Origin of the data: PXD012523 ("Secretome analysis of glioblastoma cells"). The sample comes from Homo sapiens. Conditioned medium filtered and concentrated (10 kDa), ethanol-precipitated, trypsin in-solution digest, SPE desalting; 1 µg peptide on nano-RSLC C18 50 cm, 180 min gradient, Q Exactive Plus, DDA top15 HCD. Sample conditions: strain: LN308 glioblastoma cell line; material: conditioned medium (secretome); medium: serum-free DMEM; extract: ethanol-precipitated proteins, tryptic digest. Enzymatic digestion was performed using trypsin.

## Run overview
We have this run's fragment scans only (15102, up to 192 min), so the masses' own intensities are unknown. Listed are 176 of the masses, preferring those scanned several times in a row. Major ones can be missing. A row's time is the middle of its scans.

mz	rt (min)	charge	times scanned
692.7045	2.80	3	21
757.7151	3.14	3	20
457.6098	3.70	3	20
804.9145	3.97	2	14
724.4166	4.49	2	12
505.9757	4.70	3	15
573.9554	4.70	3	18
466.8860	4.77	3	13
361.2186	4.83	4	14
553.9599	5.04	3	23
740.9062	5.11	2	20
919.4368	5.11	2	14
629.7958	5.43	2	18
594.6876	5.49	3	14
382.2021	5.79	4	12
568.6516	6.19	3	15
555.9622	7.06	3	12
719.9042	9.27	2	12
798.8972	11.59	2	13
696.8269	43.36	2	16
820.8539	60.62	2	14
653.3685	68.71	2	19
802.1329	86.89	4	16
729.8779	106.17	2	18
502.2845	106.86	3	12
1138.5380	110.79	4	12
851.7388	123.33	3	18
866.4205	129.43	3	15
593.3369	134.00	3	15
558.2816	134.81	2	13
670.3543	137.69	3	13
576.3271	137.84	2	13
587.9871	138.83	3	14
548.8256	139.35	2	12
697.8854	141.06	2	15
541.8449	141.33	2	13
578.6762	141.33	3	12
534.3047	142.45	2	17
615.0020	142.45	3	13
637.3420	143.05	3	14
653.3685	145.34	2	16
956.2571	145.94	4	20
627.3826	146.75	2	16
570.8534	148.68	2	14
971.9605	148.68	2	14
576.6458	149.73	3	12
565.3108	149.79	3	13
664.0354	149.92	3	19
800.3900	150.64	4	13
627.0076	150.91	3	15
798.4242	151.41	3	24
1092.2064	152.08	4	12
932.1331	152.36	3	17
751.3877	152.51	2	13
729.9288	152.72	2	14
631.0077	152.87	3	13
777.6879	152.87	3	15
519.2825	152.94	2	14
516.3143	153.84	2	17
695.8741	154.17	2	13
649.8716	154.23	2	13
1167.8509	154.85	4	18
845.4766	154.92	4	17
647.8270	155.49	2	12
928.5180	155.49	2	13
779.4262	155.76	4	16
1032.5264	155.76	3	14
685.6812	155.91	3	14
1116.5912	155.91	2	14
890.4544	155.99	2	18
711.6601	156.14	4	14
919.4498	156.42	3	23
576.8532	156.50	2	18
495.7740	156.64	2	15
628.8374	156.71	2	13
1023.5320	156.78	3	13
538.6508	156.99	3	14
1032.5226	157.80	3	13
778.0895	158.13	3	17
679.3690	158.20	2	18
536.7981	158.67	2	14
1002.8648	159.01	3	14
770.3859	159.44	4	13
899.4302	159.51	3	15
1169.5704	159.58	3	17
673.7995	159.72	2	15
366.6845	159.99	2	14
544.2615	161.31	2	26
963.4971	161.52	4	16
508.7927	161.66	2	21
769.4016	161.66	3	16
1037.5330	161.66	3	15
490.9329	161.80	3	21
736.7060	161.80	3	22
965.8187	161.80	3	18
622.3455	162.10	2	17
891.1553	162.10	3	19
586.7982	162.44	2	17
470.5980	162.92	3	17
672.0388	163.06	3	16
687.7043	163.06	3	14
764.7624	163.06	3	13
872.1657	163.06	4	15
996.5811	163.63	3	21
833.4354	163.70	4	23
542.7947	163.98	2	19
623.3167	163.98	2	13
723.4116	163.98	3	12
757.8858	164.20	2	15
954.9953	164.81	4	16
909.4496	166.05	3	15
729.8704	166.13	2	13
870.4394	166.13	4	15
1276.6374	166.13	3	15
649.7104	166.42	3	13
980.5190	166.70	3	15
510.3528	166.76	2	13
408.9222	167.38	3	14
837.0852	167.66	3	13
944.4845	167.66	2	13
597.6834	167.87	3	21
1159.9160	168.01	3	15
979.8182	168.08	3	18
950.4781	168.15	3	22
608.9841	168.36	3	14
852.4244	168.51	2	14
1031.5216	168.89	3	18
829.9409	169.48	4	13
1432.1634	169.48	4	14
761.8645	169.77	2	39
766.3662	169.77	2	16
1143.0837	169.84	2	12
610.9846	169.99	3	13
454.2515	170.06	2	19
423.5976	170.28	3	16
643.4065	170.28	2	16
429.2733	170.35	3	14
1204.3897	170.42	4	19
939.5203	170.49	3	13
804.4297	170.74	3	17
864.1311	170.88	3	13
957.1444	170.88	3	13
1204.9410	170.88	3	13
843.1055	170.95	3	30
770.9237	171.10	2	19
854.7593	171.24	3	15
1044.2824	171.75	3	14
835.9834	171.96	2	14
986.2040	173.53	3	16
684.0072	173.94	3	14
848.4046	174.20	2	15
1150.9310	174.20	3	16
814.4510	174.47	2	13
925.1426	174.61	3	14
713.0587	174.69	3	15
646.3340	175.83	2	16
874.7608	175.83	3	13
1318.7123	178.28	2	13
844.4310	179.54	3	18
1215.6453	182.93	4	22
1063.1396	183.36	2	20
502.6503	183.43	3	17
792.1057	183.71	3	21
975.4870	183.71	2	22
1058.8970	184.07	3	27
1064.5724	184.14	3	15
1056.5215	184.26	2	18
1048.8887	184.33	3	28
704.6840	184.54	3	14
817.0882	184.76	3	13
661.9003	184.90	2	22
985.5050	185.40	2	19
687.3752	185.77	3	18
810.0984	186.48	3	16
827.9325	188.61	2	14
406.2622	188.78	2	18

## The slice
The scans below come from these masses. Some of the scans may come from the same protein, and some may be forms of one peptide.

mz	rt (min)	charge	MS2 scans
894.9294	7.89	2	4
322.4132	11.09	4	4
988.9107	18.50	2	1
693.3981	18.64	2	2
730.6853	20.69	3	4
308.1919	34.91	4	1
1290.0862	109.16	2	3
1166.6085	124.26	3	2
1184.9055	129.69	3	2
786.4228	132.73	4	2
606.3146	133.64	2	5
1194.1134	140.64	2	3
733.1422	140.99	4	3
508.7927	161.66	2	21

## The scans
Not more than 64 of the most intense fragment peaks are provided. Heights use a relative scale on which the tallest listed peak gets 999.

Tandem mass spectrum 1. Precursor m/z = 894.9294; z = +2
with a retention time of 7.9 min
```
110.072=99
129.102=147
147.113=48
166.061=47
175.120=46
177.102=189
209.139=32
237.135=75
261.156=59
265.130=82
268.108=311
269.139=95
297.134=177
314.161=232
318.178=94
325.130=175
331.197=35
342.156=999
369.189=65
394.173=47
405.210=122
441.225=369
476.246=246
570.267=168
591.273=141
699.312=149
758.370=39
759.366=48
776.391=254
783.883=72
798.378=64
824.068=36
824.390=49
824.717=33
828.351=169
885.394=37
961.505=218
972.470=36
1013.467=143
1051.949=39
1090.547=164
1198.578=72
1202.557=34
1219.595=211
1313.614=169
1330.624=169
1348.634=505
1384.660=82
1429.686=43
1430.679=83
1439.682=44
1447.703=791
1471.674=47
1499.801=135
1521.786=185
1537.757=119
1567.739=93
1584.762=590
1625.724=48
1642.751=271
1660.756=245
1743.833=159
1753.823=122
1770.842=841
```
ID: FH[Carbamidomethyl]VEEEGKGKDASGNK (toss-up) or [Carbamidomethyl]-FHVEEEGKGKDASGNK (toss-up)
The site of the modification is ambiguous.
Source protein: Phosphoglycerate kinase 1 (PGK1, P00558)
Fragments explained for the leading candidate: 147.113 y(1)+; 261.156 y(2)+; 318.178 y(3)+; 405.210 y(4)+; 476.246 y(5)+; 591.273 y(6)+; 776.391 y(8)+; 961.505 y(10)+; 1090.547 y(11)+; 1219.595 y(12)+; 1348.634 y(13)+; 1447.703 y(14)+; 342.156 b(2)+; 441.225 b(3)+; 570.267 b(4)+; 699.312 b(5)+; 828.351 b(6)+; 1013.467 b(8)+; 1198.578 b(10)+; 1313.614 b(11)+; 1384.660 b(12)+; 1471.674 b(13)+; 1642.751 b(15)+; 129.102 y(1)-H2O+; 759.366 y(8)-NH3+; 1202.557 y(12)-NH3+; 1330.624 y(13)-H2O+; 1429.686 y(14)-H2O+; 1430.679 y(14)-NH3+; 1625.724 b(15)-NH3+; 314.161 a(2)+; 110.072 immonium H

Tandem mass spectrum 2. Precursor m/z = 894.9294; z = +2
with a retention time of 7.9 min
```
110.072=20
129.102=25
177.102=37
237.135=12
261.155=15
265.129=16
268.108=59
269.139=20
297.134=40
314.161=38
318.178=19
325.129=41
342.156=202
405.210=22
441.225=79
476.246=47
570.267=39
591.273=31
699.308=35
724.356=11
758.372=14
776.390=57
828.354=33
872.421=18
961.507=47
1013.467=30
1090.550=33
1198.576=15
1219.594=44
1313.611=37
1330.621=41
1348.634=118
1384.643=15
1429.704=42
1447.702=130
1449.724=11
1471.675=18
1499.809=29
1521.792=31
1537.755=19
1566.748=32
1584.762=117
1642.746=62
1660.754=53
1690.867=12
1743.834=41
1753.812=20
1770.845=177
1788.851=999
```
ID: [Carbamidomethyl]-FHVEEEGKGKDASGNK (toss-up) or FH[Carbamidomethyl]VEEEGKGKDASGNK (long shot)
The site of the modification is ambiguous.
Source protein: Phosphoglycerate kinase 1 (PGK1, P00558), if the peptide is right
Fragments explained for the leading candidate: 261.155 y(2)+; 318.178 y(3)+; 405.210 y(4)+; 476.246 y(5)+; 591.273 y(6)+; 776.390 y(8)+; 961.507 y(10)+; 1090.550 y(11)+; 1219.594 y(12)+; 1348.634 y(13)+; 1447.702 y(14)+; 724.356 y(14)++; 1584.762 y(15)+; 342.156 b(2)+; 441.225 b(3)+; 570.267 b(4)+; 699.308 b(5)+; 828.354 b(6)+; 1013.467 b(8)+; 1198.576 b(10)+; 1313.611 b(11)+; 1384.643 b(12)+; 1471.675 b(13)+; 1642.746 b(15)+; 129.102 y(1)-H2O+; 758.372 y(8)-H2O+; 1330.621 y(13)-H2O+; 1429.704 y(14)-H2O+; 1566.748 y(15)-H2O+; 177.102 a(1)+; 314.161 a(2)+; 1788.851 parent+; 237.135 internal HV; 110.072 immonium H

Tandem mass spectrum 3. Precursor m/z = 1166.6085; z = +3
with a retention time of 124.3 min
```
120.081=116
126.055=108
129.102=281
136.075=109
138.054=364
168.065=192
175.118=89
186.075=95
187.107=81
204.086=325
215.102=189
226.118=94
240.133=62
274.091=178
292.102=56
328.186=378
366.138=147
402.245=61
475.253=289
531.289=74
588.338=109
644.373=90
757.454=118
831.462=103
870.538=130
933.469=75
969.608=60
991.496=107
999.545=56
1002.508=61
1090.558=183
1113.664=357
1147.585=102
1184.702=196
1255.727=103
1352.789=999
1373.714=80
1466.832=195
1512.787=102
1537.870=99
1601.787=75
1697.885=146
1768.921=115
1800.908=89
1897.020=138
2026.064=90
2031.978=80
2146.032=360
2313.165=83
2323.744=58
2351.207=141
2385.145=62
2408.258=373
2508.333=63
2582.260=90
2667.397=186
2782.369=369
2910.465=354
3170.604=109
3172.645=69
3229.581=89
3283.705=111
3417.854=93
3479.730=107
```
ID: DVLFLKDC[Carbamidomethyl]VGPEVEKAC[Carbamidomethyl]ANPAAGSVILLENLR (near certain)
Source protein: Phosphoglycerate kinase 1 (PGK1, P00558)
Peaks accounted for: 175.118 y(1)+; 402.245 y(3)+; 531.289 y(4)+; 644.373 y(5)+; 757.454 y(6)+; 870.538 y(7)+; 969.608 y(8)+; 1113.664 y(10)+; 1184.702 y(11)+; 1255.727 y(12)+; 1352.789 y(13)+; 1466.832 y(14)+; 1537.870 y(15)+; 1697.885 y(16)+; 1768.921 y(17)+; 1897.020 y(18)+; 2026.064 y(19)+; 2351.207 y(22)+; 2408.258 y(23)+; 2782.369 y(26)+; 2910.465 y(27)+; 3170.604 y(29)+; 3283.705 y(30)+; 215.102 b(2)+; 328.186 b(3)+; 475.253 b(4)+; 588.338 b(5)+; 831.462 b(7)+; 991.496 b(8)+; 1090.558 b(9)+; 1147.585 b(10)+; 1601.787 b(14)+; 1800.908 b(16)+; 2031.978 b(18)+; 2146.032 b(19)+; 2385.145 b(22)+; 187.107 a(2)+; 240.133 internal PAA; 120.081 immonium F

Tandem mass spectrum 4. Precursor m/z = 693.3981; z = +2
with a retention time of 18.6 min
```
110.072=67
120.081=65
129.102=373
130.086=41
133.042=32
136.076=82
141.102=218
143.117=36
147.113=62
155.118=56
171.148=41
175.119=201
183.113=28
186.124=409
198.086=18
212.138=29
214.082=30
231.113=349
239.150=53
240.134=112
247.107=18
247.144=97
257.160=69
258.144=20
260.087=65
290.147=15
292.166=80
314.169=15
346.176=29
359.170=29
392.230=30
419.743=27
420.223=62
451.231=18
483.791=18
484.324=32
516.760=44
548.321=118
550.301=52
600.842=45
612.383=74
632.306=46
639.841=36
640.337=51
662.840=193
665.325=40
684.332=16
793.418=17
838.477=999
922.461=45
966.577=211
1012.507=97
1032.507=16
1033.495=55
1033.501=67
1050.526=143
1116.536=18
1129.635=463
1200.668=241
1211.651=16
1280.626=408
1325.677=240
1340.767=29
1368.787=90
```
ID: K[Carbamidomethyl]AYKPEQPLVR (likely) or [Carbamidomethyl]-KAYKPEQPLVR (long shot)
The site of the modification is ambiguous.
Source protein: Lysyl oxidase homolog 2 (LOXL2, Q9Y4K0)
Fragments explained for the leading candidate: 175.119 y(1)+; 484.324 y(4)+; 612.383 y(5)+; 838.477 y(7)+; 419.743 y(7)++; 966.577 y(8)+; 483.791 y(8)++; 1129.635 y(9)+; 1200.668 y(10)+; 600.842 y(10)++; 257.160 b(2)+; 420.223 b(3)+; 548.321 b(4)+; 239.150 b(2)-H2O+; 240.134 b(2)-NH3+; 392.230 a(3)+; 292.166 internal YK; 136.076 immonium Y

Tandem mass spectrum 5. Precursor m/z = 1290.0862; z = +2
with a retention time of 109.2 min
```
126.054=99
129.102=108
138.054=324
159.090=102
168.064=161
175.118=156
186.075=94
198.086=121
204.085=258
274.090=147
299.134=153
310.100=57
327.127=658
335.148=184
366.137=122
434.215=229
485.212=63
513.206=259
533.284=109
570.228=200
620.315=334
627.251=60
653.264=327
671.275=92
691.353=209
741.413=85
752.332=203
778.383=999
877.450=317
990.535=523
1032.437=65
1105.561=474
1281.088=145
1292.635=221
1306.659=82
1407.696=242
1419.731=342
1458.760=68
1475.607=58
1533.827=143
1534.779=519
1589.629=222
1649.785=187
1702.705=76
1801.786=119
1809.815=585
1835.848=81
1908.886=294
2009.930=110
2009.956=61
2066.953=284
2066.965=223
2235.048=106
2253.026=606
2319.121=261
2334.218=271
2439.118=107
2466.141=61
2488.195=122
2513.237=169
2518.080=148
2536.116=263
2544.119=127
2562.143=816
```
ID: [Delta:H(2)C(2)]-NGEWGTVC[Carbamidomethyl]DDKWDLVSASVVC[Carbamidomethyl]R (very likely)
Source protein: Lysyl oxidase homolog 2 (LOXL2, Q9Y4K0)
Peaks accounted for: 175.118 y(1)+; 335.148 y(2)+; 434.215 y(3)+; 533.284 y(4)+; 620.315 y(5)+; 691.353 y(6)+; 778.383 y(7)+; 877.450 y(8)+; 990.535 y(9)+; 1105.561 y(10)+; 1419.731 y(12)+; 1649.785 y(14)+; 1809.815 y(15)+; 1908.886 y(16)+; 2009.930 y(17)+; 2066.965 y(18)+; 2253.026 y(19)+; 198.086 b(2)+; 327.127 b(3)+; 513.206 b(4)+; 570.228 b(5)+; 671.275 b(6)+; 1589.629 b(13)+; 1702.705 b(14)+; 1801.786 b(15)+; 310.100 b(3)-NH3+; 653.264 b(6)-H2O+; 752.332 b(7)-H2O+; 299.134 a(3)+; 485.212 a(4)+; 159.090 immonium W

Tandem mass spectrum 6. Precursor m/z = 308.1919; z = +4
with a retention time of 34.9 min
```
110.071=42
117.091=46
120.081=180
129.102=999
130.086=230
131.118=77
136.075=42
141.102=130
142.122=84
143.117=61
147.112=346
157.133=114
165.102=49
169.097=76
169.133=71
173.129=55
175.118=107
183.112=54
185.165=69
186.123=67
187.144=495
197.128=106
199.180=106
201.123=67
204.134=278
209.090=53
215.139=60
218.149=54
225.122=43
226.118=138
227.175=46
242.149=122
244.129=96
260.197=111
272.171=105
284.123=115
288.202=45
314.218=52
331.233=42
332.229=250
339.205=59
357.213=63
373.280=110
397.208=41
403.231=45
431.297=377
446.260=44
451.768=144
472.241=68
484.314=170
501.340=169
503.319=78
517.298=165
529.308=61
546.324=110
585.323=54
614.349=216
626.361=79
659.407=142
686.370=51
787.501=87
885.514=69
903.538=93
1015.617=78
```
ID: LTLDKLDVKGK (near certain)
Source protein: Phosphoglycerate kinase 1 (PGK1, P00558)
Peaks accounted for: 147.112 y(1)+; 204.134 y(2)+; 332.229 y(3)+; 431.297 y(4)+; 546.324 y(5)+; 659.407 y(6)+; 787.501 y(7)+; 451.768 y(8)++; 1015.617 y(9)+; 215.139 b(2)+; 129.102 y(1)-H2O+; 130.086 y(1)-NH3+; 186.123 y(2)-H2O+; 314.218 y(3)-H2O+; 197.128 b(2)-H2O+; 187.144 a(2)+; 357.213 internal LDK; 472.241 internal DKLD

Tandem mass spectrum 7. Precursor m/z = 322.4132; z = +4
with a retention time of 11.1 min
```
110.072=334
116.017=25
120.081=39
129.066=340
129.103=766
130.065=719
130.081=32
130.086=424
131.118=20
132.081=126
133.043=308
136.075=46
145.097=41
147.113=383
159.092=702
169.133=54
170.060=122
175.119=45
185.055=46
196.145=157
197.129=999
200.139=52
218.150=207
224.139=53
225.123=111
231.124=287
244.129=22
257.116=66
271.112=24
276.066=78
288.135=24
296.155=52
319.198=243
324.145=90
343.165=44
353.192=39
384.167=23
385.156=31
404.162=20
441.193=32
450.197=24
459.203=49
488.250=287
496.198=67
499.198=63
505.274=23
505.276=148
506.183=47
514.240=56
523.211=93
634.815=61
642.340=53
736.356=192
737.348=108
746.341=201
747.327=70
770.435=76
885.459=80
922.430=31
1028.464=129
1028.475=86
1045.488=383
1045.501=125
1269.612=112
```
ID: QIC[Carbamidomethyl]DKHWTAK (near certain)
Source protein: Lysyl oxidase homolog 2 (LOXL2, Q9Y4K0)
Peaks accounted for: 147.113 y(1)+; 218.150 y(2)+; 319.198 y(3)+; 505.276 y(4)+; 642.340 y(5)+; 770.435 y(6)+; 885.459 y(7)+; 1045.488 y(8)+; 129.103 y(1)-H2O+; 130.086 y(1)-NH3+; 200.139 y(2)-H2O+; 488.250 y(4)-NH3+; 1028.464 y(8)-NH3+; 514.240 y(8)-H2O++; 224.139 b(2)-H2O+; 225.123 b(2)-NH3+; 384.167 b(3)-H2O+; 385.156 b(3)-NH3+; 499.198 b(4)-H2O+; 404.162 internal C[Carbamidomethyl]DK; 110.072 immonium H; 133.043 immonium C(cam); 159.092 immonium W

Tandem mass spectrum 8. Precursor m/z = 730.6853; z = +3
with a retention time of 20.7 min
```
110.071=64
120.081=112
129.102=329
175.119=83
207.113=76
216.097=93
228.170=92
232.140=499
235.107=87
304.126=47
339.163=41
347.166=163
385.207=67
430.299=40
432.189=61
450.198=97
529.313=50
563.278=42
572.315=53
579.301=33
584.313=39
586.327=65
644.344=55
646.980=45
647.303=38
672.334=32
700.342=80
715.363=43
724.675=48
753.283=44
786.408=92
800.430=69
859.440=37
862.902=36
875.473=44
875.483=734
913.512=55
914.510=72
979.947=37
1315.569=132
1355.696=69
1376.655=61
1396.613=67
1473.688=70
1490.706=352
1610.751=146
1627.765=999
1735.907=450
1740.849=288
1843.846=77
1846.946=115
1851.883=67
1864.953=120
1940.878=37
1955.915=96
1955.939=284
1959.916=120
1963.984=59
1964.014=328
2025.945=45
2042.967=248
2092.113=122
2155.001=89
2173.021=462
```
ID: FSSQIHNNGQSDFRPKN[Deamidated]GR (near certain)
Source protein: Lysyl oxidase homolog 2 (LOXL2, Q9Y4K0)
Peaks accounted for: 175.119 y(1)+; 232.140 y(2)+; 347.166 y(3)+; 572.315 y(5)+; 875.483 y(7)+; 1376.655 y(12)+; 1490.706 y(13)+; 1627.765 y(14)+; 1740.849 y(15)+; 1955.939 y(17)+; 2042.967 y(18)+; 235.107 b(2)+; 450.198 b(4)+; 563.278 b(5)+; 700.342 b(6)+; 1315.569 b(12)+; 1473.688 y(13)-NH3+; 1610.751 y(14)-NH3+; 1851.883 y(16)-NH3+; 2025.945 y(18)-NH3+; 304.126 b(3)-H2O+; 432.189 b(4)-H2O+; 207.113 a(2)+; 724.675 parent-H2O+++; 216.097 internal SQ; 110.071 immonium H; 120.081 immonium F

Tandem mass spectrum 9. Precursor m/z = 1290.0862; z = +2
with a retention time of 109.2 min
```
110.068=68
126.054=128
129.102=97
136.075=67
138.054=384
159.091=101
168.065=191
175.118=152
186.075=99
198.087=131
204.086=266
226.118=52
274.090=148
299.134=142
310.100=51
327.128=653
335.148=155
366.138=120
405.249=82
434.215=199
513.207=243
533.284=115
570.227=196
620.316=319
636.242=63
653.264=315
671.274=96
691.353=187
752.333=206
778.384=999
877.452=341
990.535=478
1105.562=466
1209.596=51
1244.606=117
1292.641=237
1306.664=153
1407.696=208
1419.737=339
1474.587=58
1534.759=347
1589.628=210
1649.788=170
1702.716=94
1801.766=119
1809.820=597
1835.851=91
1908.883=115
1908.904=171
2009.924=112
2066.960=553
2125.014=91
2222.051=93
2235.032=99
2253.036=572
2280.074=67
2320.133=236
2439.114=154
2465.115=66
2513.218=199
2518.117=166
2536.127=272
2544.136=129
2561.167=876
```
The same precursor as scan 5 and at about the same time. Recurring here: that scan's y(9)+, y(10)+, y(12)+, y(14)+, y(15)+, y(17)+, y(18)+ and y(19)+.
ID: [Delta:H(2)C(2)]-NGEWGTVC[Carbamidomethyl]DDKWDLVSASVVC[Carbamidomethyl]R (very likely)
Source protein: Lysyl oxidase homolog 2 (LOXL2, Q9Y4K0)
Peaks accounted for: 175.118 y(1)+; 335.148 y(2)+; 434.215 y(3)+; 533.284 y(4)+; 620.316 y(5)+; 691.353 y(6)+; 778.384 y(7)+; 877.452 y(8)+; 990.535 y(9)+; 1105.562 y(10)+; 1419.737 y(12)+; 1534.759 y(13)+; 1649.788 y(14)+; 1809.820 y(15)+; 2009.924 y(17)+; 2066.960 y(18)+; 2253.036 y(19)+; 2439.114 y(21)+; 198.087 b(2)+; 327.128 b(3)+; 513.207 b(4)+; 570.227 b(5)+; 671.274 b(6)+; 1474.587 b(12)+; 1589.628 b(13)+; 1702.716 b(14)+; 1801.766 b(15)+; 2235.032 y(19)-H2O+; 310.100 b(3)-NH3+; 653.264 b(6)-H2O+; 752.333 b(7)-H2O+; 299.134 a(3)+; 159.091 immonium W

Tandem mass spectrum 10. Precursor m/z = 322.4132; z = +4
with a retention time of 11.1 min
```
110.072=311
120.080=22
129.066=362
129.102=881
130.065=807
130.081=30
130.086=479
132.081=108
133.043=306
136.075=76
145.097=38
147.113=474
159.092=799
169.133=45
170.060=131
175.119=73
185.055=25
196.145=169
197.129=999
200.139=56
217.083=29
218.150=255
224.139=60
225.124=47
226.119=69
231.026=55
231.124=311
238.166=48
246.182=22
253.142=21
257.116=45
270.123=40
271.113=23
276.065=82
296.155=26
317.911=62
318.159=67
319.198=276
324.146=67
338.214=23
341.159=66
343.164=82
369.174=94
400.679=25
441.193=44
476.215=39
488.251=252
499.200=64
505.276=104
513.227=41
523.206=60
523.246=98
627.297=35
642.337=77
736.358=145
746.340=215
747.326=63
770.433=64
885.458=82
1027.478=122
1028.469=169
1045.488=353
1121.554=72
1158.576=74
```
Same precursor as scan 7 and at about the same time. Shared peaks include scan 7's y(1)+, y(2)+, y(3)+, y(4)+, y(5)+, y(6)+, y(7)+ and y(8)+.
ID: QIC[Carbamidomethyl]DKHWTAK (near certain)
Source protein: Lysyl oxidase homolog 2 (LOXL2, Q9Y4K0)
Peaks accounted for: 147.113 y(1)+; 218.150 y(2)+; 319.198 y(3)+; 505.276 y(4)+; 253.142 y(4)++; 642.337 y(5)+; 770.433 y(6)+; 885.458 y(7)+; 1045.488 y(8)+; 523.246 y(8)++; 1158.576 y(9)+; 129.102 y(1)-H2O+; 130.086 y(1)-NH3+; 200.139 y(2)-H2O+; 488.251 y(4)-NH3+; 1027.478 y(8)-H2O+; 1028.469 y(8)-NH3+; 224.139 b(2)-H2O+; 225.124 b(2)-NH3+; 499.200 b(4)-H2O+; 627.297 b(5)-H2O+; 476.215 b(7)-NH3++; 317.911 parent-H2O++++; 318.159 parent-NH3++++; 276.065 internal C[Carbamidomethyl]D; 324.146 internal HW; 110.072 immonium H; 133.043 immonium C(cam); 159.092 immonium W

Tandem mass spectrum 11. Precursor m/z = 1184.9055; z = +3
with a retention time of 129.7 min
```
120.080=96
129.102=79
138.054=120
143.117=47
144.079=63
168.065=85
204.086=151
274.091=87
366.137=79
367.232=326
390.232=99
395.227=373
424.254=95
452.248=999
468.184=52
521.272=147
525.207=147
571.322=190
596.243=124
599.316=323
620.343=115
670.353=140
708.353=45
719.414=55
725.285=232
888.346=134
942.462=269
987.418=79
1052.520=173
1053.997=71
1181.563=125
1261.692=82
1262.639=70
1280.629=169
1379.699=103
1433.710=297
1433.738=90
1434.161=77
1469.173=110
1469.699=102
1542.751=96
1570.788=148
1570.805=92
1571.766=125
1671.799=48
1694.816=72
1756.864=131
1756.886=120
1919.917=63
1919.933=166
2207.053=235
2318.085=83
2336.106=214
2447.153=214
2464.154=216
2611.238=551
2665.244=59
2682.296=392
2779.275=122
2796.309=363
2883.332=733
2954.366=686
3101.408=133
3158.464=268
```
ID: [Gln->pyro-Glu]-QLGLGFASNAFQETWYWHGDVNSNKVVMSGVK (near certain)
Source protein: Lysyl oxidase homolog 2 (LOXL2, Q9Y4K0)
Peaks accounted for: 390.232 y(4)+; 521.272 y(5)+; 620.343 y(6)+; 719.414 y(7)+; 424.254 y(8)++; 1261.692 y(12)+; 1433.738 y(14)+; 1570.805 y(15)+; 1756.886 y(16)+; 1919.933 y(17)+; 2207.053 y(19)+; 2336.106 y(20)+; 2464.154 y(21)+; 2611.238 y(22)+; 2682.296 y(23)+; 2796.309 y(24)+; 2883.332 y(25)+; 2954.366 y(26)+; 3101.408 y(27)+; 3158.464 y(28)+; 395.227 b(4)+; 452.248 b(5)+; 599.316 b(6)+; 670.353 b(7)+; 942.462 b(10)+; 129.102 y(1)-H2O+; 2318.085 y(20)-H2O+; 2447.153 y(21)-NH3+; 2665.244 y(23)-NH3+; 2779.275 y(24)-NH3+; 1469.173 y(26)-NH3++; 367.232 a(4)+; 571.322 a(6)+; 120.080 immonium F

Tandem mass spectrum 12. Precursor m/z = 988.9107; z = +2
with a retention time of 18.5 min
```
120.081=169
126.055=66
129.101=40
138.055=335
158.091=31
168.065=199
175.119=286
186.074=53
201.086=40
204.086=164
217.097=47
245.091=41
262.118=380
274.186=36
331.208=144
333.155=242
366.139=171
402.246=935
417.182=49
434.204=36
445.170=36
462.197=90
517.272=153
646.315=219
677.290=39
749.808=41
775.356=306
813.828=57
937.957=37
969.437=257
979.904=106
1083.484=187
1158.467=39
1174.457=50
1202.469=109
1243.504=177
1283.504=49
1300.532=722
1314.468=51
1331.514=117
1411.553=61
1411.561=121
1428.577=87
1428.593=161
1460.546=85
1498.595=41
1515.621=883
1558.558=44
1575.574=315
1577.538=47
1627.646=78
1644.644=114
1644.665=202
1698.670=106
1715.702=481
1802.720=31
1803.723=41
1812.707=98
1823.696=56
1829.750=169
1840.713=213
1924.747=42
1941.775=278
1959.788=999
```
ID: FNAESQGC[Carbamidomethyl]NH[Carbamidomethyl]EEDAGVR (very likely)
Source protein: Lysyl oxidase homolog 2 (LOXL2, Q9Y4K0)
Peaks accounted for: 175.119 y(1)+; 274.186 y(2)+; 331.208 y(3)+; 402.246 y(4)+; 517.272 y(5)+; 646.315 y(6)+; 775.356 y(7)+; 969.437 y(8)+; 1083.484 y(9)+; 1243.504 y(10)+; 1300.532 y(11)+; 1428.593 y(12)+; 1515.621 y(13)+; 1644.665 y(14)+; 1715.702 y(15)+; 1829.750 y(16)+; 262.118 b(2)+; 333.155 b(3)+; 462.197 b(4)+; 677.290 b(6)+; 1202.469 b(10)+; 1331.514 b(11)+; 1460.546 b(12)+; 1575.574 b(13)+; 158.091 y(1)-NH3+; 1283.504 y(11)-NH3+; 1411.561 y(12)-NH3+; 1498.595 y(13)-NH3+; 749.808 y(13)-NH3++; 1627.646 y(14)-NH3+; 813.828 y(14)-H2O++; 1698.670 y(15)-NH3+; 1812.707 y(16)-NH3+; 245.091 b(2)-NH3+; 445.170 b(4)-NH3+; 1314.468 b(11)-NH3+; 1558.558 b(13)-NH3+; 434.204 a(4)+; 979.904 parent-H2O++; 201.086 internal AE; 120.081 immonium F

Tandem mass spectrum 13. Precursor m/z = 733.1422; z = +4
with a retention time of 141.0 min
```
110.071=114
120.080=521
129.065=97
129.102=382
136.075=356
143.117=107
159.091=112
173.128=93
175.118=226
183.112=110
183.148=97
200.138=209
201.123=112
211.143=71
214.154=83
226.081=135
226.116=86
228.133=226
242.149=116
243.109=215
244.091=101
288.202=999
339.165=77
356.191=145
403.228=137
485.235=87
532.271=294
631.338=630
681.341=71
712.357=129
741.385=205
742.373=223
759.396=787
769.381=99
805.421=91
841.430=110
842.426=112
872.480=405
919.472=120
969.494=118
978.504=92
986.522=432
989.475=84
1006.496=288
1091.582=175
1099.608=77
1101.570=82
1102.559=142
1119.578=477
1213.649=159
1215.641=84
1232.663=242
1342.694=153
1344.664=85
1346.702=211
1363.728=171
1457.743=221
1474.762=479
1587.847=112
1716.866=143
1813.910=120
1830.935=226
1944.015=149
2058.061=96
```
ID: IPGFKFDNSLINQIENLNIQVEDIR (near certain)
Source protein: Lysyl oxidase homolog 2 (LOXL2, Q9Y4K0)
Peaks accounted for: 175.118 y(1)+; 288.202 y(2)+; 403.228 y(3)+; 532.271 y(4)+; 631.338 y(5)+; 759.396 y(6)+; 872.480 y(7)+; 986.522 y(8)+; 1099.608 y(9)+; 1213.649 y(10)+; 1342.694 y(11)+; 211.143 b(2)+; 805.421 b(7)+; 919.472 b(8)+; 1006.496 b(9)+; 1119.578 b(10)+; 1232.663 b(11)+; 1346.702 b(12)+; 1474.762 b(13)+; 1587.847 b(14)+; 1830.935 b(16)+; 1944.015 b(17)+; 2058.061 b(18)+; 741.385 y(6)-H2O+; 742.373 y(6)-NH3+; 969.494 y(8)-NH3+; 989.475 b(9)-NH3+; 1101.570 b(10)-H2O+; 1102.559 b(10)-NH3+; 1215.641 b(11)-NH3+; 1457.743 b(13)-NH3+; 1813.910 b(16)-NH3+; 183.148 a(2)+; 978.504 a(9)+; 1091.582 a(10)+; 173.128 internal SL-CO; 183.112 internal SL-H2O; 200.138 internal IN-CO; 201.123 internal SL; 214.154 internal QI-CO; 226.081 internal EN-H2O; 228.133 internal IN; 242.149 internal QI; 243.109 internal NQ; 244.091 internal EN; 356.191 internal INQ; 485.235 internal NQIE; 120.080 immonium F

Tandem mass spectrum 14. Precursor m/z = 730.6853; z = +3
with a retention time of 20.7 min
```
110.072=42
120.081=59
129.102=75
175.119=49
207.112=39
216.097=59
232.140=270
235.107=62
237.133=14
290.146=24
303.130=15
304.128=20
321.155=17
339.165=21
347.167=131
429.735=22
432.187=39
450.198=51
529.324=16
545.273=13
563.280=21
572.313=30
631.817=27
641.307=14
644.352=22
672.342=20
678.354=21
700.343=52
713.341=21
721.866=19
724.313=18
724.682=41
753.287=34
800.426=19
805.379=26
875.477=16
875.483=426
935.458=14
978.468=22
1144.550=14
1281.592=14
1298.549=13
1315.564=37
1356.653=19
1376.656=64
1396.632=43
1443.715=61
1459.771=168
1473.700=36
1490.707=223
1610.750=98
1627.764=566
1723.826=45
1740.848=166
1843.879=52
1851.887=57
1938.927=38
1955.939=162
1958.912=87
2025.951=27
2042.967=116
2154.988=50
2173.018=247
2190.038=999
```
Same precursor as scan 8 and at about the same time. Shared peaks include scan 8's y(5)+, y(7)+, y(12)+, y(13)+, y(14)+, y(15)+, y(17)+ and y(18)+.
ID: FSSQIHNNGQSDFRPKN[Deamidated]GR (near certain)
Source protein: Lysyl oxidase homolog 2 (LOXL2, Q9Y4K0)
Peaks accounted for: 175.119 y(1)+; 232.140 y(2)+; 347.167 y(3)+; 572.313 y(5)+; 875.483 y(7)+; 631.817 y(11)++; 1376.656 y(12)+; 1490.707 y(13)+; 1627.764 y(14)+; 1740.848 y(15)+; 1955.939 y(17)+; 978.468 y(17)++; 2042.967 y(18)+; 235.107 b(2)+; 450.198 b(4)+; 563.280 b(5)+; 700.343 b(6)+; 1315.564 b(12)+; 1843.879 b(16)+; 1958.912 b(17)+; 429.735 y(7)-NH3++; 1610.750 y(14)-NH3+; 805.379 y(14)-H2O++; 1723.826 y(15)-NH3+; 1851.887 y(16)-NH3+; 1938.927 y(17)-NH3+; 2025.951 y(18)-NH3+; 304.128 b(3)-H2O+; 432.187 b(4)-H2O+; 545.273 b(5)-H2O+; 207.112 a(2)+; 672.342 a(6)+; 724.682 parent-H2O+++; 2190.038 parent+; 216.097 internal SQ; 303.130 internal SSQ; 529.324 internal FRPK; 110.072 immonium H; 120.081 immonium F

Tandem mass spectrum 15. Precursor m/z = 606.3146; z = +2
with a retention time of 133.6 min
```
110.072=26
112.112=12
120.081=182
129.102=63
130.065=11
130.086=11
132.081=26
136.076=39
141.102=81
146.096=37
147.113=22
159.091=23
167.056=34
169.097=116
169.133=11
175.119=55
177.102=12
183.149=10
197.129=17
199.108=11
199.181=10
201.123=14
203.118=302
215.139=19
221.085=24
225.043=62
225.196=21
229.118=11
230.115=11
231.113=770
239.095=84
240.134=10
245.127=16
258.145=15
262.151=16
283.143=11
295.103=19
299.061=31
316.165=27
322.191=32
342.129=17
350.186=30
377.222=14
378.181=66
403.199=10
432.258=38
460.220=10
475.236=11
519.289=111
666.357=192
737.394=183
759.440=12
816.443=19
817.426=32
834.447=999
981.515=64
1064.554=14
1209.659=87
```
ID: [Delta:H(2)C(2)]-FGFPAFSGISR (likely)
Source protein: Biliverdin reductase A (BLVRA, P53004), if the peptide is right
Peaks accounted for: 175.119 y(1)+; 262.151 y(2)+; 432.258 y(4)+; 519.289 y(5)+; 666.357 y(6)+; 737.394 y(7)+; 834.447 y(8)+; 981.515 y(9)+; 231.113 b(2)+; 378.181 b(3)+; 475.236 b(4)+; 245.127 y(2)-NH3+; 816.443 y(8)-H2O+; 817.426 y(8)-NH3+; 146.096 a(1)+; 203.118 a(2)+; 350.186 a(3)+; 141.102 internal PA-CO; 169.097 internal PA; 201.123 internal IS; 240.134 internal SGI-H2O; 258.145 internal SGI; 316.165 internal FPA; 403.199 internal PAFS; 460.220 internal PAFSG; 120.081 immonium F

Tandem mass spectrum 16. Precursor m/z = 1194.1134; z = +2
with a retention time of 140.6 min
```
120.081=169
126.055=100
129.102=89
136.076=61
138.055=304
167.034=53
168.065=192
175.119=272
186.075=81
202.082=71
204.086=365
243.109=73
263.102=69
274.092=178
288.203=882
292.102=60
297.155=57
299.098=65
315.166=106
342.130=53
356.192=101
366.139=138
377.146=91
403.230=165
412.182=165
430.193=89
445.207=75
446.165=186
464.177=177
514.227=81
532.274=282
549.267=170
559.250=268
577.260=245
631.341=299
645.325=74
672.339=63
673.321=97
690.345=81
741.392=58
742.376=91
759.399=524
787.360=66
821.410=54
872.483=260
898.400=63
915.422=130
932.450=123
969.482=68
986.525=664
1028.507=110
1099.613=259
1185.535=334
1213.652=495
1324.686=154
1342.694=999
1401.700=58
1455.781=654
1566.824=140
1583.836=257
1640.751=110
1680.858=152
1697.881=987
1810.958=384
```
Against scan 13, this peptide measures about 542.33 Da lighter. Shared peaks include scan 13's y(4)+, y(5)+, y(6)+, y(7)+, y(8)+, y(9)+, y(10)+ and y(11)+. Moved by the same mass: scan 13's b(7)+ to 263.102 (b(2)+ here), b(8)+ to 377.146 (b(3)+ here), b(9)+ to 464.177 (b(4)+ here), b(10)+ to 577.260 (b(5)+ here), b(11)+ to 690.345 (b(6)+ here).
ID: FDNSLINQIENLNIQVEDIR (near certain)
Source protein: Lysyl oxidase homolog 2 (LOXL2, Q9Y4K0)
Peaks accounted for: 175.119 y(1)+; 288.203 y(2)+; 403.230 y(3)+; 532.274 y(4)+; 631.341 y(5)+; 759.399 y(6)+; 872.483 y(7)+; 986.525 y(8)+; 1099.613 y(9)+; 1213.652 y(10)+; 1342.694 y(11)+; 1455.781 y(12)+; 1583.836 y(13)+; 1697.881 y(14)+; 1810.958 y(15)+; 263.102 b(2)+; 377.146 b(3)+; 464.177 b(4)+; 577.260 b(5)+; 690.345 b(6)+; 932.450 b(8)+; 1401.700 b(12)+; 741.392 y(6)-H2O+; 742.376 y(6)-NH3+; 1324.686 y(11)-H2O+; 1566.824 y(13)-NH3+; 1680.858 y(14)-NH3+; 446.165 b(4)-H2O+; 559.250 b(5)-H2O+; 672.339 b(6)-H2O+; 673.321 b(6)-NH3+; 787.360 b(7)-NH3+; 915.422 b(8)-NH3+; 1028.507 b(9)-NH3+; 549.267 a(5)+; 202.082 internal NS; 243.109 internal NQ; 297.155 internal NSL-H2O; 315.166 internal NSL; 356.192 internal INQ; 430.193 internal DNSL; 120.081 immonium F

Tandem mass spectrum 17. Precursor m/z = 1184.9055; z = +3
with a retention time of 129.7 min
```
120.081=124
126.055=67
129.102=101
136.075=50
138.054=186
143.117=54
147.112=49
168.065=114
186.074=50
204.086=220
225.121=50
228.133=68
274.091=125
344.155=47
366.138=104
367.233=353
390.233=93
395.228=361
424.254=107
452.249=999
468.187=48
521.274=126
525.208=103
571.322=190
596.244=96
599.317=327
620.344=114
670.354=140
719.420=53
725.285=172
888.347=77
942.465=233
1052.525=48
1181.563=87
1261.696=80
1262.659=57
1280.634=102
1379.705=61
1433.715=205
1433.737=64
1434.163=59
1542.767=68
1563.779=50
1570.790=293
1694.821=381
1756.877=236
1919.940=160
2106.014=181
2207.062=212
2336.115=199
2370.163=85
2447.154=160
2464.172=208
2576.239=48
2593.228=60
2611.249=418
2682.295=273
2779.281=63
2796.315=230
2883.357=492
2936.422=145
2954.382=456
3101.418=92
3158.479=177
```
Same precursor as scan 11 and at about the same time. Recurring here: that scan's y(21)+, y(22)+, y(23)+, y(24)+, y(25)+, y(26)+, y(27)+ and y(28)+.
ID: [Gln->pyro-Glu]-QLGLGFASNAFQETWYWHGDVNSNKVVMSGVK (near certain)
Source protein: Lysyl oxidase homolog 2 (LOXL2, Q9Y4K0)
Peaks accounted for: 147.112 y(1)+; 390.233 y(4)+; 521.274 y(5)+; 620.344 y(6)+; 424.254 y(8)++; 1261.696 y(12)+; 1433.737 y(14)+; 1570.790 y(15)+; 1756.877 y(16)+; 1919.940 y(17)+; 2106.014 y(18)+; 2207.062 y(19)+; 2336.115 y(20)+; 2464.172 y(21)+; 2611.249 y(22)+; 2682.295 y(23)+; 2796.315 y(24)+; 2883.357 y(25)+; 2954.382 y(26)+; 3101.418 y(27)+; 3158.479 y(28)+; 225.121 b(2)+; 395.228 b(4)+; 452.249 b(5)+; 599.317 b(6)+; 670.354 b(7)+; 942.465 b(10)+; 129.102 y(1)-H2O+; 2447.154 y(21)-NH3+; 2593.228 y(22)-H2O+; 2779.281 y(24)-NH3+; 367.233 a(4)+; 571.322 a(6)+; 228.133 internal GLG; 344.155 internal ASNA; 120.081 immonium F; 136.075 immonium Y

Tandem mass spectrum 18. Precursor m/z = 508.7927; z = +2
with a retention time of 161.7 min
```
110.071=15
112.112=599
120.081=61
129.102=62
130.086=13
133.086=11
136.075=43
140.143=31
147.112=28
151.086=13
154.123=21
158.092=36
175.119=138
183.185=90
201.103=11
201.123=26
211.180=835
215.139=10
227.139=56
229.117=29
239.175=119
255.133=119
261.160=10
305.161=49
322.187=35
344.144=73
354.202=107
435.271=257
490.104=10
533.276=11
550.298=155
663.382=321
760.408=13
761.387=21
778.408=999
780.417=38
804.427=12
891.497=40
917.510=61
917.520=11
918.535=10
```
ID: [Delta:H(2)C(2)]-VLDLDLFR (likely)
Source protein: Serine--tRNA ligase, cytoplasmic (SARS1, P49591), if the peptide is right
Peaks accounted for: 175.119 y(1)+; 322.187 y(2)+; 435.271 y(3)+; 550.298 y(4)+; 663.382 y(5)+; 778.408 y(6)+; 891.497 y(7)+; 239.175 b(2)+; 354.202 b(3)+; 158.092 y(1)-NH3+; 305.161 y(2)-NH3+; 533.276 y(4)-NH3+; 761.387 y(6)-NH3+; 211.180 a(2)+; 201.123 internal LD-CO; 229.117 internal LD; 261.160 internal LF; 344.144 internal DLD; 120.081 immonium F

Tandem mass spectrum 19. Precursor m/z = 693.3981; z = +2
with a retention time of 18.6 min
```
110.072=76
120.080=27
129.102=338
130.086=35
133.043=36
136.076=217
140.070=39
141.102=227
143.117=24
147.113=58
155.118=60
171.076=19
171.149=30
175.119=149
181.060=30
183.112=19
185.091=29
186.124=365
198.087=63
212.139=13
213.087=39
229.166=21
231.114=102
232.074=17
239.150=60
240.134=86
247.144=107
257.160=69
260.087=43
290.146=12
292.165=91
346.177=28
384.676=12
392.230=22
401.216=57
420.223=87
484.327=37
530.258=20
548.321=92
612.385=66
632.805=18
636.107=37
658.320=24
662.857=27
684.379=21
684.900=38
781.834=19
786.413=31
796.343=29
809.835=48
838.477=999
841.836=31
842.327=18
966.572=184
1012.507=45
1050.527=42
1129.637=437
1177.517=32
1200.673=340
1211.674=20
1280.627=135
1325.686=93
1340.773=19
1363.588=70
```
ID: K[Carbamidomethyl]AYKPEQPLVR (toss-up) or [Carbamidomethyl]-KAYKPEQPLVR (long shot)
The site of the modification is ambiguous.
Source protein: Lysyl oxidase homolog 2 (LOXL2, Q9Y4K0)
Fragments explained for the leading candidate: 175.119 y(1)+; 484.327 y(4)+; 612.385 y(5)+; 838.477 y(7)+; 966.572 y(8)+; 1129.637 y(9)+; 1200.673 y(10)+; 257.160 b(2)+; 420.223 b(3)+; 548.321 b(4)+; 1211.674 b(10)+; 239.150 b(2)-H2O+; 240.134 b(2)-NH3+; 229.166 a(2)+; 392.230 a(3)+; 292.165 internal YK; 136.076 immonium Y

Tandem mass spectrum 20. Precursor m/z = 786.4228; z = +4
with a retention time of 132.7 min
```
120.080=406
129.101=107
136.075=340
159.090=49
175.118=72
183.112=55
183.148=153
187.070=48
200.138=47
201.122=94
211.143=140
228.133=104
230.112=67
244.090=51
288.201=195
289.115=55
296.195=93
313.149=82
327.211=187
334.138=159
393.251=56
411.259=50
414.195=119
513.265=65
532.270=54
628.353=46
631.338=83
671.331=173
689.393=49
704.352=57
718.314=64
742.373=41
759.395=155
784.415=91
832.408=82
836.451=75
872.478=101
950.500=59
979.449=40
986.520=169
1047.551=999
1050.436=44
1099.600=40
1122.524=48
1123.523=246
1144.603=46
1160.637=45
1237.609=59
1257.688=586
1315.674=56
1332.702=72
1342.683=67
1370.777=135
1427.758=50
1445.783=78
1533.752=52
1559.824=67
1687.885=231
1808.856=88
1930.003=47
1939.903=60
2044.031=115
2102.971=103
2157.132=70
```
Compared with scan 13, this peptide measures about 213.12 Da heavier. Recurring here: that scan's y(2)+, y(4)+, y(5)+, y(6)+, y(7)+, y(8)+, y(9)+ and y(11)+. Moved by the same mass: that scan's b(10)+ to 1332.702 (b(11)+ here), b(11)+ to 1445.783 (b(12)+ here), b(12)+ to 1559.824 (b(13)+ here), b(13)+ to 1687.885 (b(14)+ here), b(16)+ to 2044.031 (b(17)+ here).
ID: [Carbamidomethyl]-RIPGFKFDNSLINQIENLNIQVEDIR (likely)
Source protein: Lysyl oxidase homolog 2 (LOXL2, Q9Y4K0), if the peptide is right
Peaks accounted for: 175.118 y(1)+; 288.201 y(2)+; 532.270 y(4)+; 631.338 y(5)+; 759.395 y(6)+; 872.478 y(7)+; 986.520 y(8)+; 1099.600 y(9)+; 1342.683 y(11)+; 327.211 b(2)+; 628.353 b(5)+; 1332.702 b(11)+; 1445.783 b(12)+; 1559.824 b(13)+; 1687.885 b(14)+; 1930.003 b(16)+; 2044.031 b(17)+; 2157.132 b(18)+; 742.373 y(6)-NH3+; 1315.674 b(11)-NH3+; 1427.758 b(12)-H2O+; 120.080 immonium F

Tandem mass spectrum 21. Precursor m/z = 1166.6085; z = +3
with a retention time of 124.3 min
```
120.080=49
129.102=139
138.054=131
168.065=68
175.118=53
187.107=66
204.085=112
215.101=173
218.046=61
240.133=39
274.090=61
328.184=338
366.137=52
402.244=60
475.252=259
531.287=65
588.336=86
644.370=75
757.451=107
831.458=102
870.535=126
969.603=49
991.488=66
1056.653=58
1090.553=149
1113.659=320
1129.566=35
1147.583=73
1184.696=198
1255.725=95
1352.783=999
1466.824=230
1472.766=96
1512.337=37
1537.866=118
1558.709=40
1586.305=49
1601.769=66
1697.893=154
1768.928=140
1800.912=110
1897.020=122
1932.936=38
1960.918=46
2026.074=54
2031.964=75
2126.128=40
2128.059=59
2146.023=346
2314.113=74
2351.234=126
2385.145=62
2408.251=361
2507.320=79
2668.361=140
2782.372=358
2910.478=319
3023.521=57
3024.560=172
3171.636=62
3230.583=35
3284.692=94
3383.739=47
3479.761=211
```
The same precursor as scan 3 and at about the same time. Recurring here: that scan's y(16)+, y(17)+, y(18)+, y(19)+, y(22)+, y(23)+, y(26)+ and y(27)+.
ID: DVLFLKDC[Carbamidomethyl]VGPEVEKAC[Carbamidomethyl]ANPAAGSVILLENLR (near certain)
Source protein: Phosphoglycerate kinase 1 (PGK1, P00558)
Peaks accounted for: 175.118 y(1)+; 402.244 y(3)+; 531.287 y(4)+; 644.370 y(5)+; 757.451 y(6)+; 870.535 y(7)+; 969.603 y(8)+; 1113.659 y(10)+; 1184.696 y(11)+; 1255.725 y(12)+; 1352.783 y(13)+; 1466.824 y(14)+; 1537.866 y(15)+; 1697.893 y(16)+; 1768.928 y(17)+; 1897.020 y(18)+; 2026.074 y(19)+; 2351.234 y(22)+; 2408.251 y(23)+; 2507.320 y(24)+; 2782.372 y(26)+; 2910.478 y(27)+; 215.101 b(2)+; 328.184 b(3)+; 475.252 b(4)+; 588.336 b(5)+; 831.458 b(7)+; 991.488 b(8)+; 1090.553 b(9)+; 1147.583 b(10)+; 1601.769 b(14)+; 1800.912 b(16)+; 2031.964 b(18)+; 2146.023 b(19)+; 2314.113 b(21)+; 2385.145 b(22)+; 1129.566 b(10)-H2O+; 187.107 a(2)+; 240.133 internal PAA; 120.080 immonium F

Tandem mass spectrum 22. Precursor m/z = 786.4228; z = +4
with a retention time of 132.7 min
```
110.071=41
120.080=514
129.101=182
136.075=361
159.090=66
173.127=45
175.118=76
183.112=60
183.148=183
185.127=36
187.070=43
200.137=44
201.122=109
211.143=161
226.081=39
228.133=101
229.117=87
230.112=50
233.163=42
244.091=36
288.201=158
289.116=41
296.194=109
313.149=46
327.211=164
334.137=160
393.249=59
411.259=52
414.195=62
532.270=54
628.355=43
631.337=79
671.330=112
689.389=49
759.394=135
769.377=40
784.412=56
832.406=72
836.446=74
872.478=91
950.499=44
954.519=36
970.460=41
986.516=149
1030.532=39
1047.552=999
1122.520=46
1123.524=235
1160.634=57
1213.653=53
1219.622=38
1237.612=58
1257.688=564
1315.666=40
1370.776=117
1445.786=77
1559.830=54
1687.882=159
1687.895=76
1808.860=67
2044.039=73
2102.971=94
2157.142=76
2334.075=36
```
Against scan 13, this peptide measures about 213.12 Da heavier. Shared peaks include that scan's y(1)+, y(2)+, y(4)+, y(5)+, y(6)+, y(7)+, y(8)+ and y(10)+. Moved by the same mass: scan 13's b(9)+ to 1219.622 (b(10)+ here), b(11)+ to 1445.786 (b(12)+ here), b(12)+ to 1559.830 (b(13)+ here), b(13)+ to 1687.895 (b(14)+ here), b(16)+ to 2044.039 (b(17)+ here).
ID: [Carbamidomethyl]-RIPGFKFDNSLINQIENLNIQVEDIR (likely)
Source protein: Lysyl oxidase homolog 2 (LOXL2, Q9Y4K0), if the peptide is right
Peaks accounted for: 175.118 y(1)+; 288.201 y(2)+; 532.270 y(4)+; 631.337 y(5)+; 759.394 y(6)+; 872.478 y(7)+; 986.516 y(8)+; 1213.653 y(10)+; 327.211 b(2)+; 628.355 b(5)+; 1219.622 b(10)+; 1445.786 b(12)+; 1559.830 b(13)+; 1687.895 b(14)+; 2044.039 b(17)+; 2157.142 b(18)+; 1315.666 b(11)-NH3+; 120.080 immonium F

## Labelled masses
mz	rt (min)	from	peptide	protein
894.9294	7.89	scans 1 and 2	[Carbamidomethyl]-FHVEEEGKGKDASGNK (uncertain)	PGK1, if the peptide is right
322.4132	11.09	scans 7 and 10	QIC[Carbamidomethyl]DKHWTAK	LOXL2
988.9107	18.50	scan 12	FNAESQGC[Carbamidomethyl]NH[Carbamidomethyl]EEDAGVR	LOXL2
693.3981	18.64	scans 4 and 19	K[Carbamidomethyl]AYKPEQPLVR (site uncertain)	LOXL2
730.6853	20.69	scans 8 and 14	FSSQIHNNGQSDFRPKN[Deamidated]GR	LOXL2
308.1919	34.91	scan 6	LTLDKLDVKGK	PGK1
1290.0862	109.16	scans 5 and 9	[Delta:H(2)C(2)]-NGEWGTVC[Carbamidomethyl]DDKWDLVSASVVC[Carbamidomethyl]R	LOXL2
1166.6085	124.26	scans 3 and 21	DVLFLKDC[Carbamidomethyl]VGPEVEKAC[Carbamidomethyl]ANPAAGSVILLENLR	PGK1
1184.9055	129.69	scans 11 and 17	[Gln->pyro-Glu]-QLGLGFASNAFQETWYWHGDVNSNKVVMSGVK	LOXL2
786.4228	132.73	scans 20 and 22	[Carbamidomethyl]-RIPGFKFDNSLINQIENLNIQVEDIR (uncertain)	LOXL2, if the peptide is right
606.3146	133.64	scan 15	[Delta:H(2)C(2)]-FGFPAFSGISR (uncertain)	BLVRA, if the peptide is right
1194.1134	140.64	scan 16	FDNSLINQIENLNIQVEDIR	LOXL2
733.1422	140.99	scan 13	IPGFKFDNSLINQIENLNIQVEDIR	LOXL2
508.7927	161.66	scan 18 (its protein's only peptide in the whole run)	[Delta:H(2)C(2)]-VLDLDLFR (uncertain)	SARS1, if the peptide is right (rests on one peptide)

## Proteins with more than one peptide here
- Scans 1, 3, 6 and 21: 3 peptides of Phosphoglycerate kinase 1 (PGK1, P00558). These scans cover residues 7-17 and 92-139 of its 417 residues. Scan 2 may belong here too.
- Scans 4, 5, 7, 8, 9, 10, 11, 12, 13, 14, 16, 17 and 19: 8 peptides of Lysyl oxidase homolog 2 (LOXL2, Q9Y4K0). These scans cover residues 163-187, 216-225, 317-327, 344-365, 407-423, 479-510 and 599-617 of its 774 residues. Scans 20 and 22 may belong here too.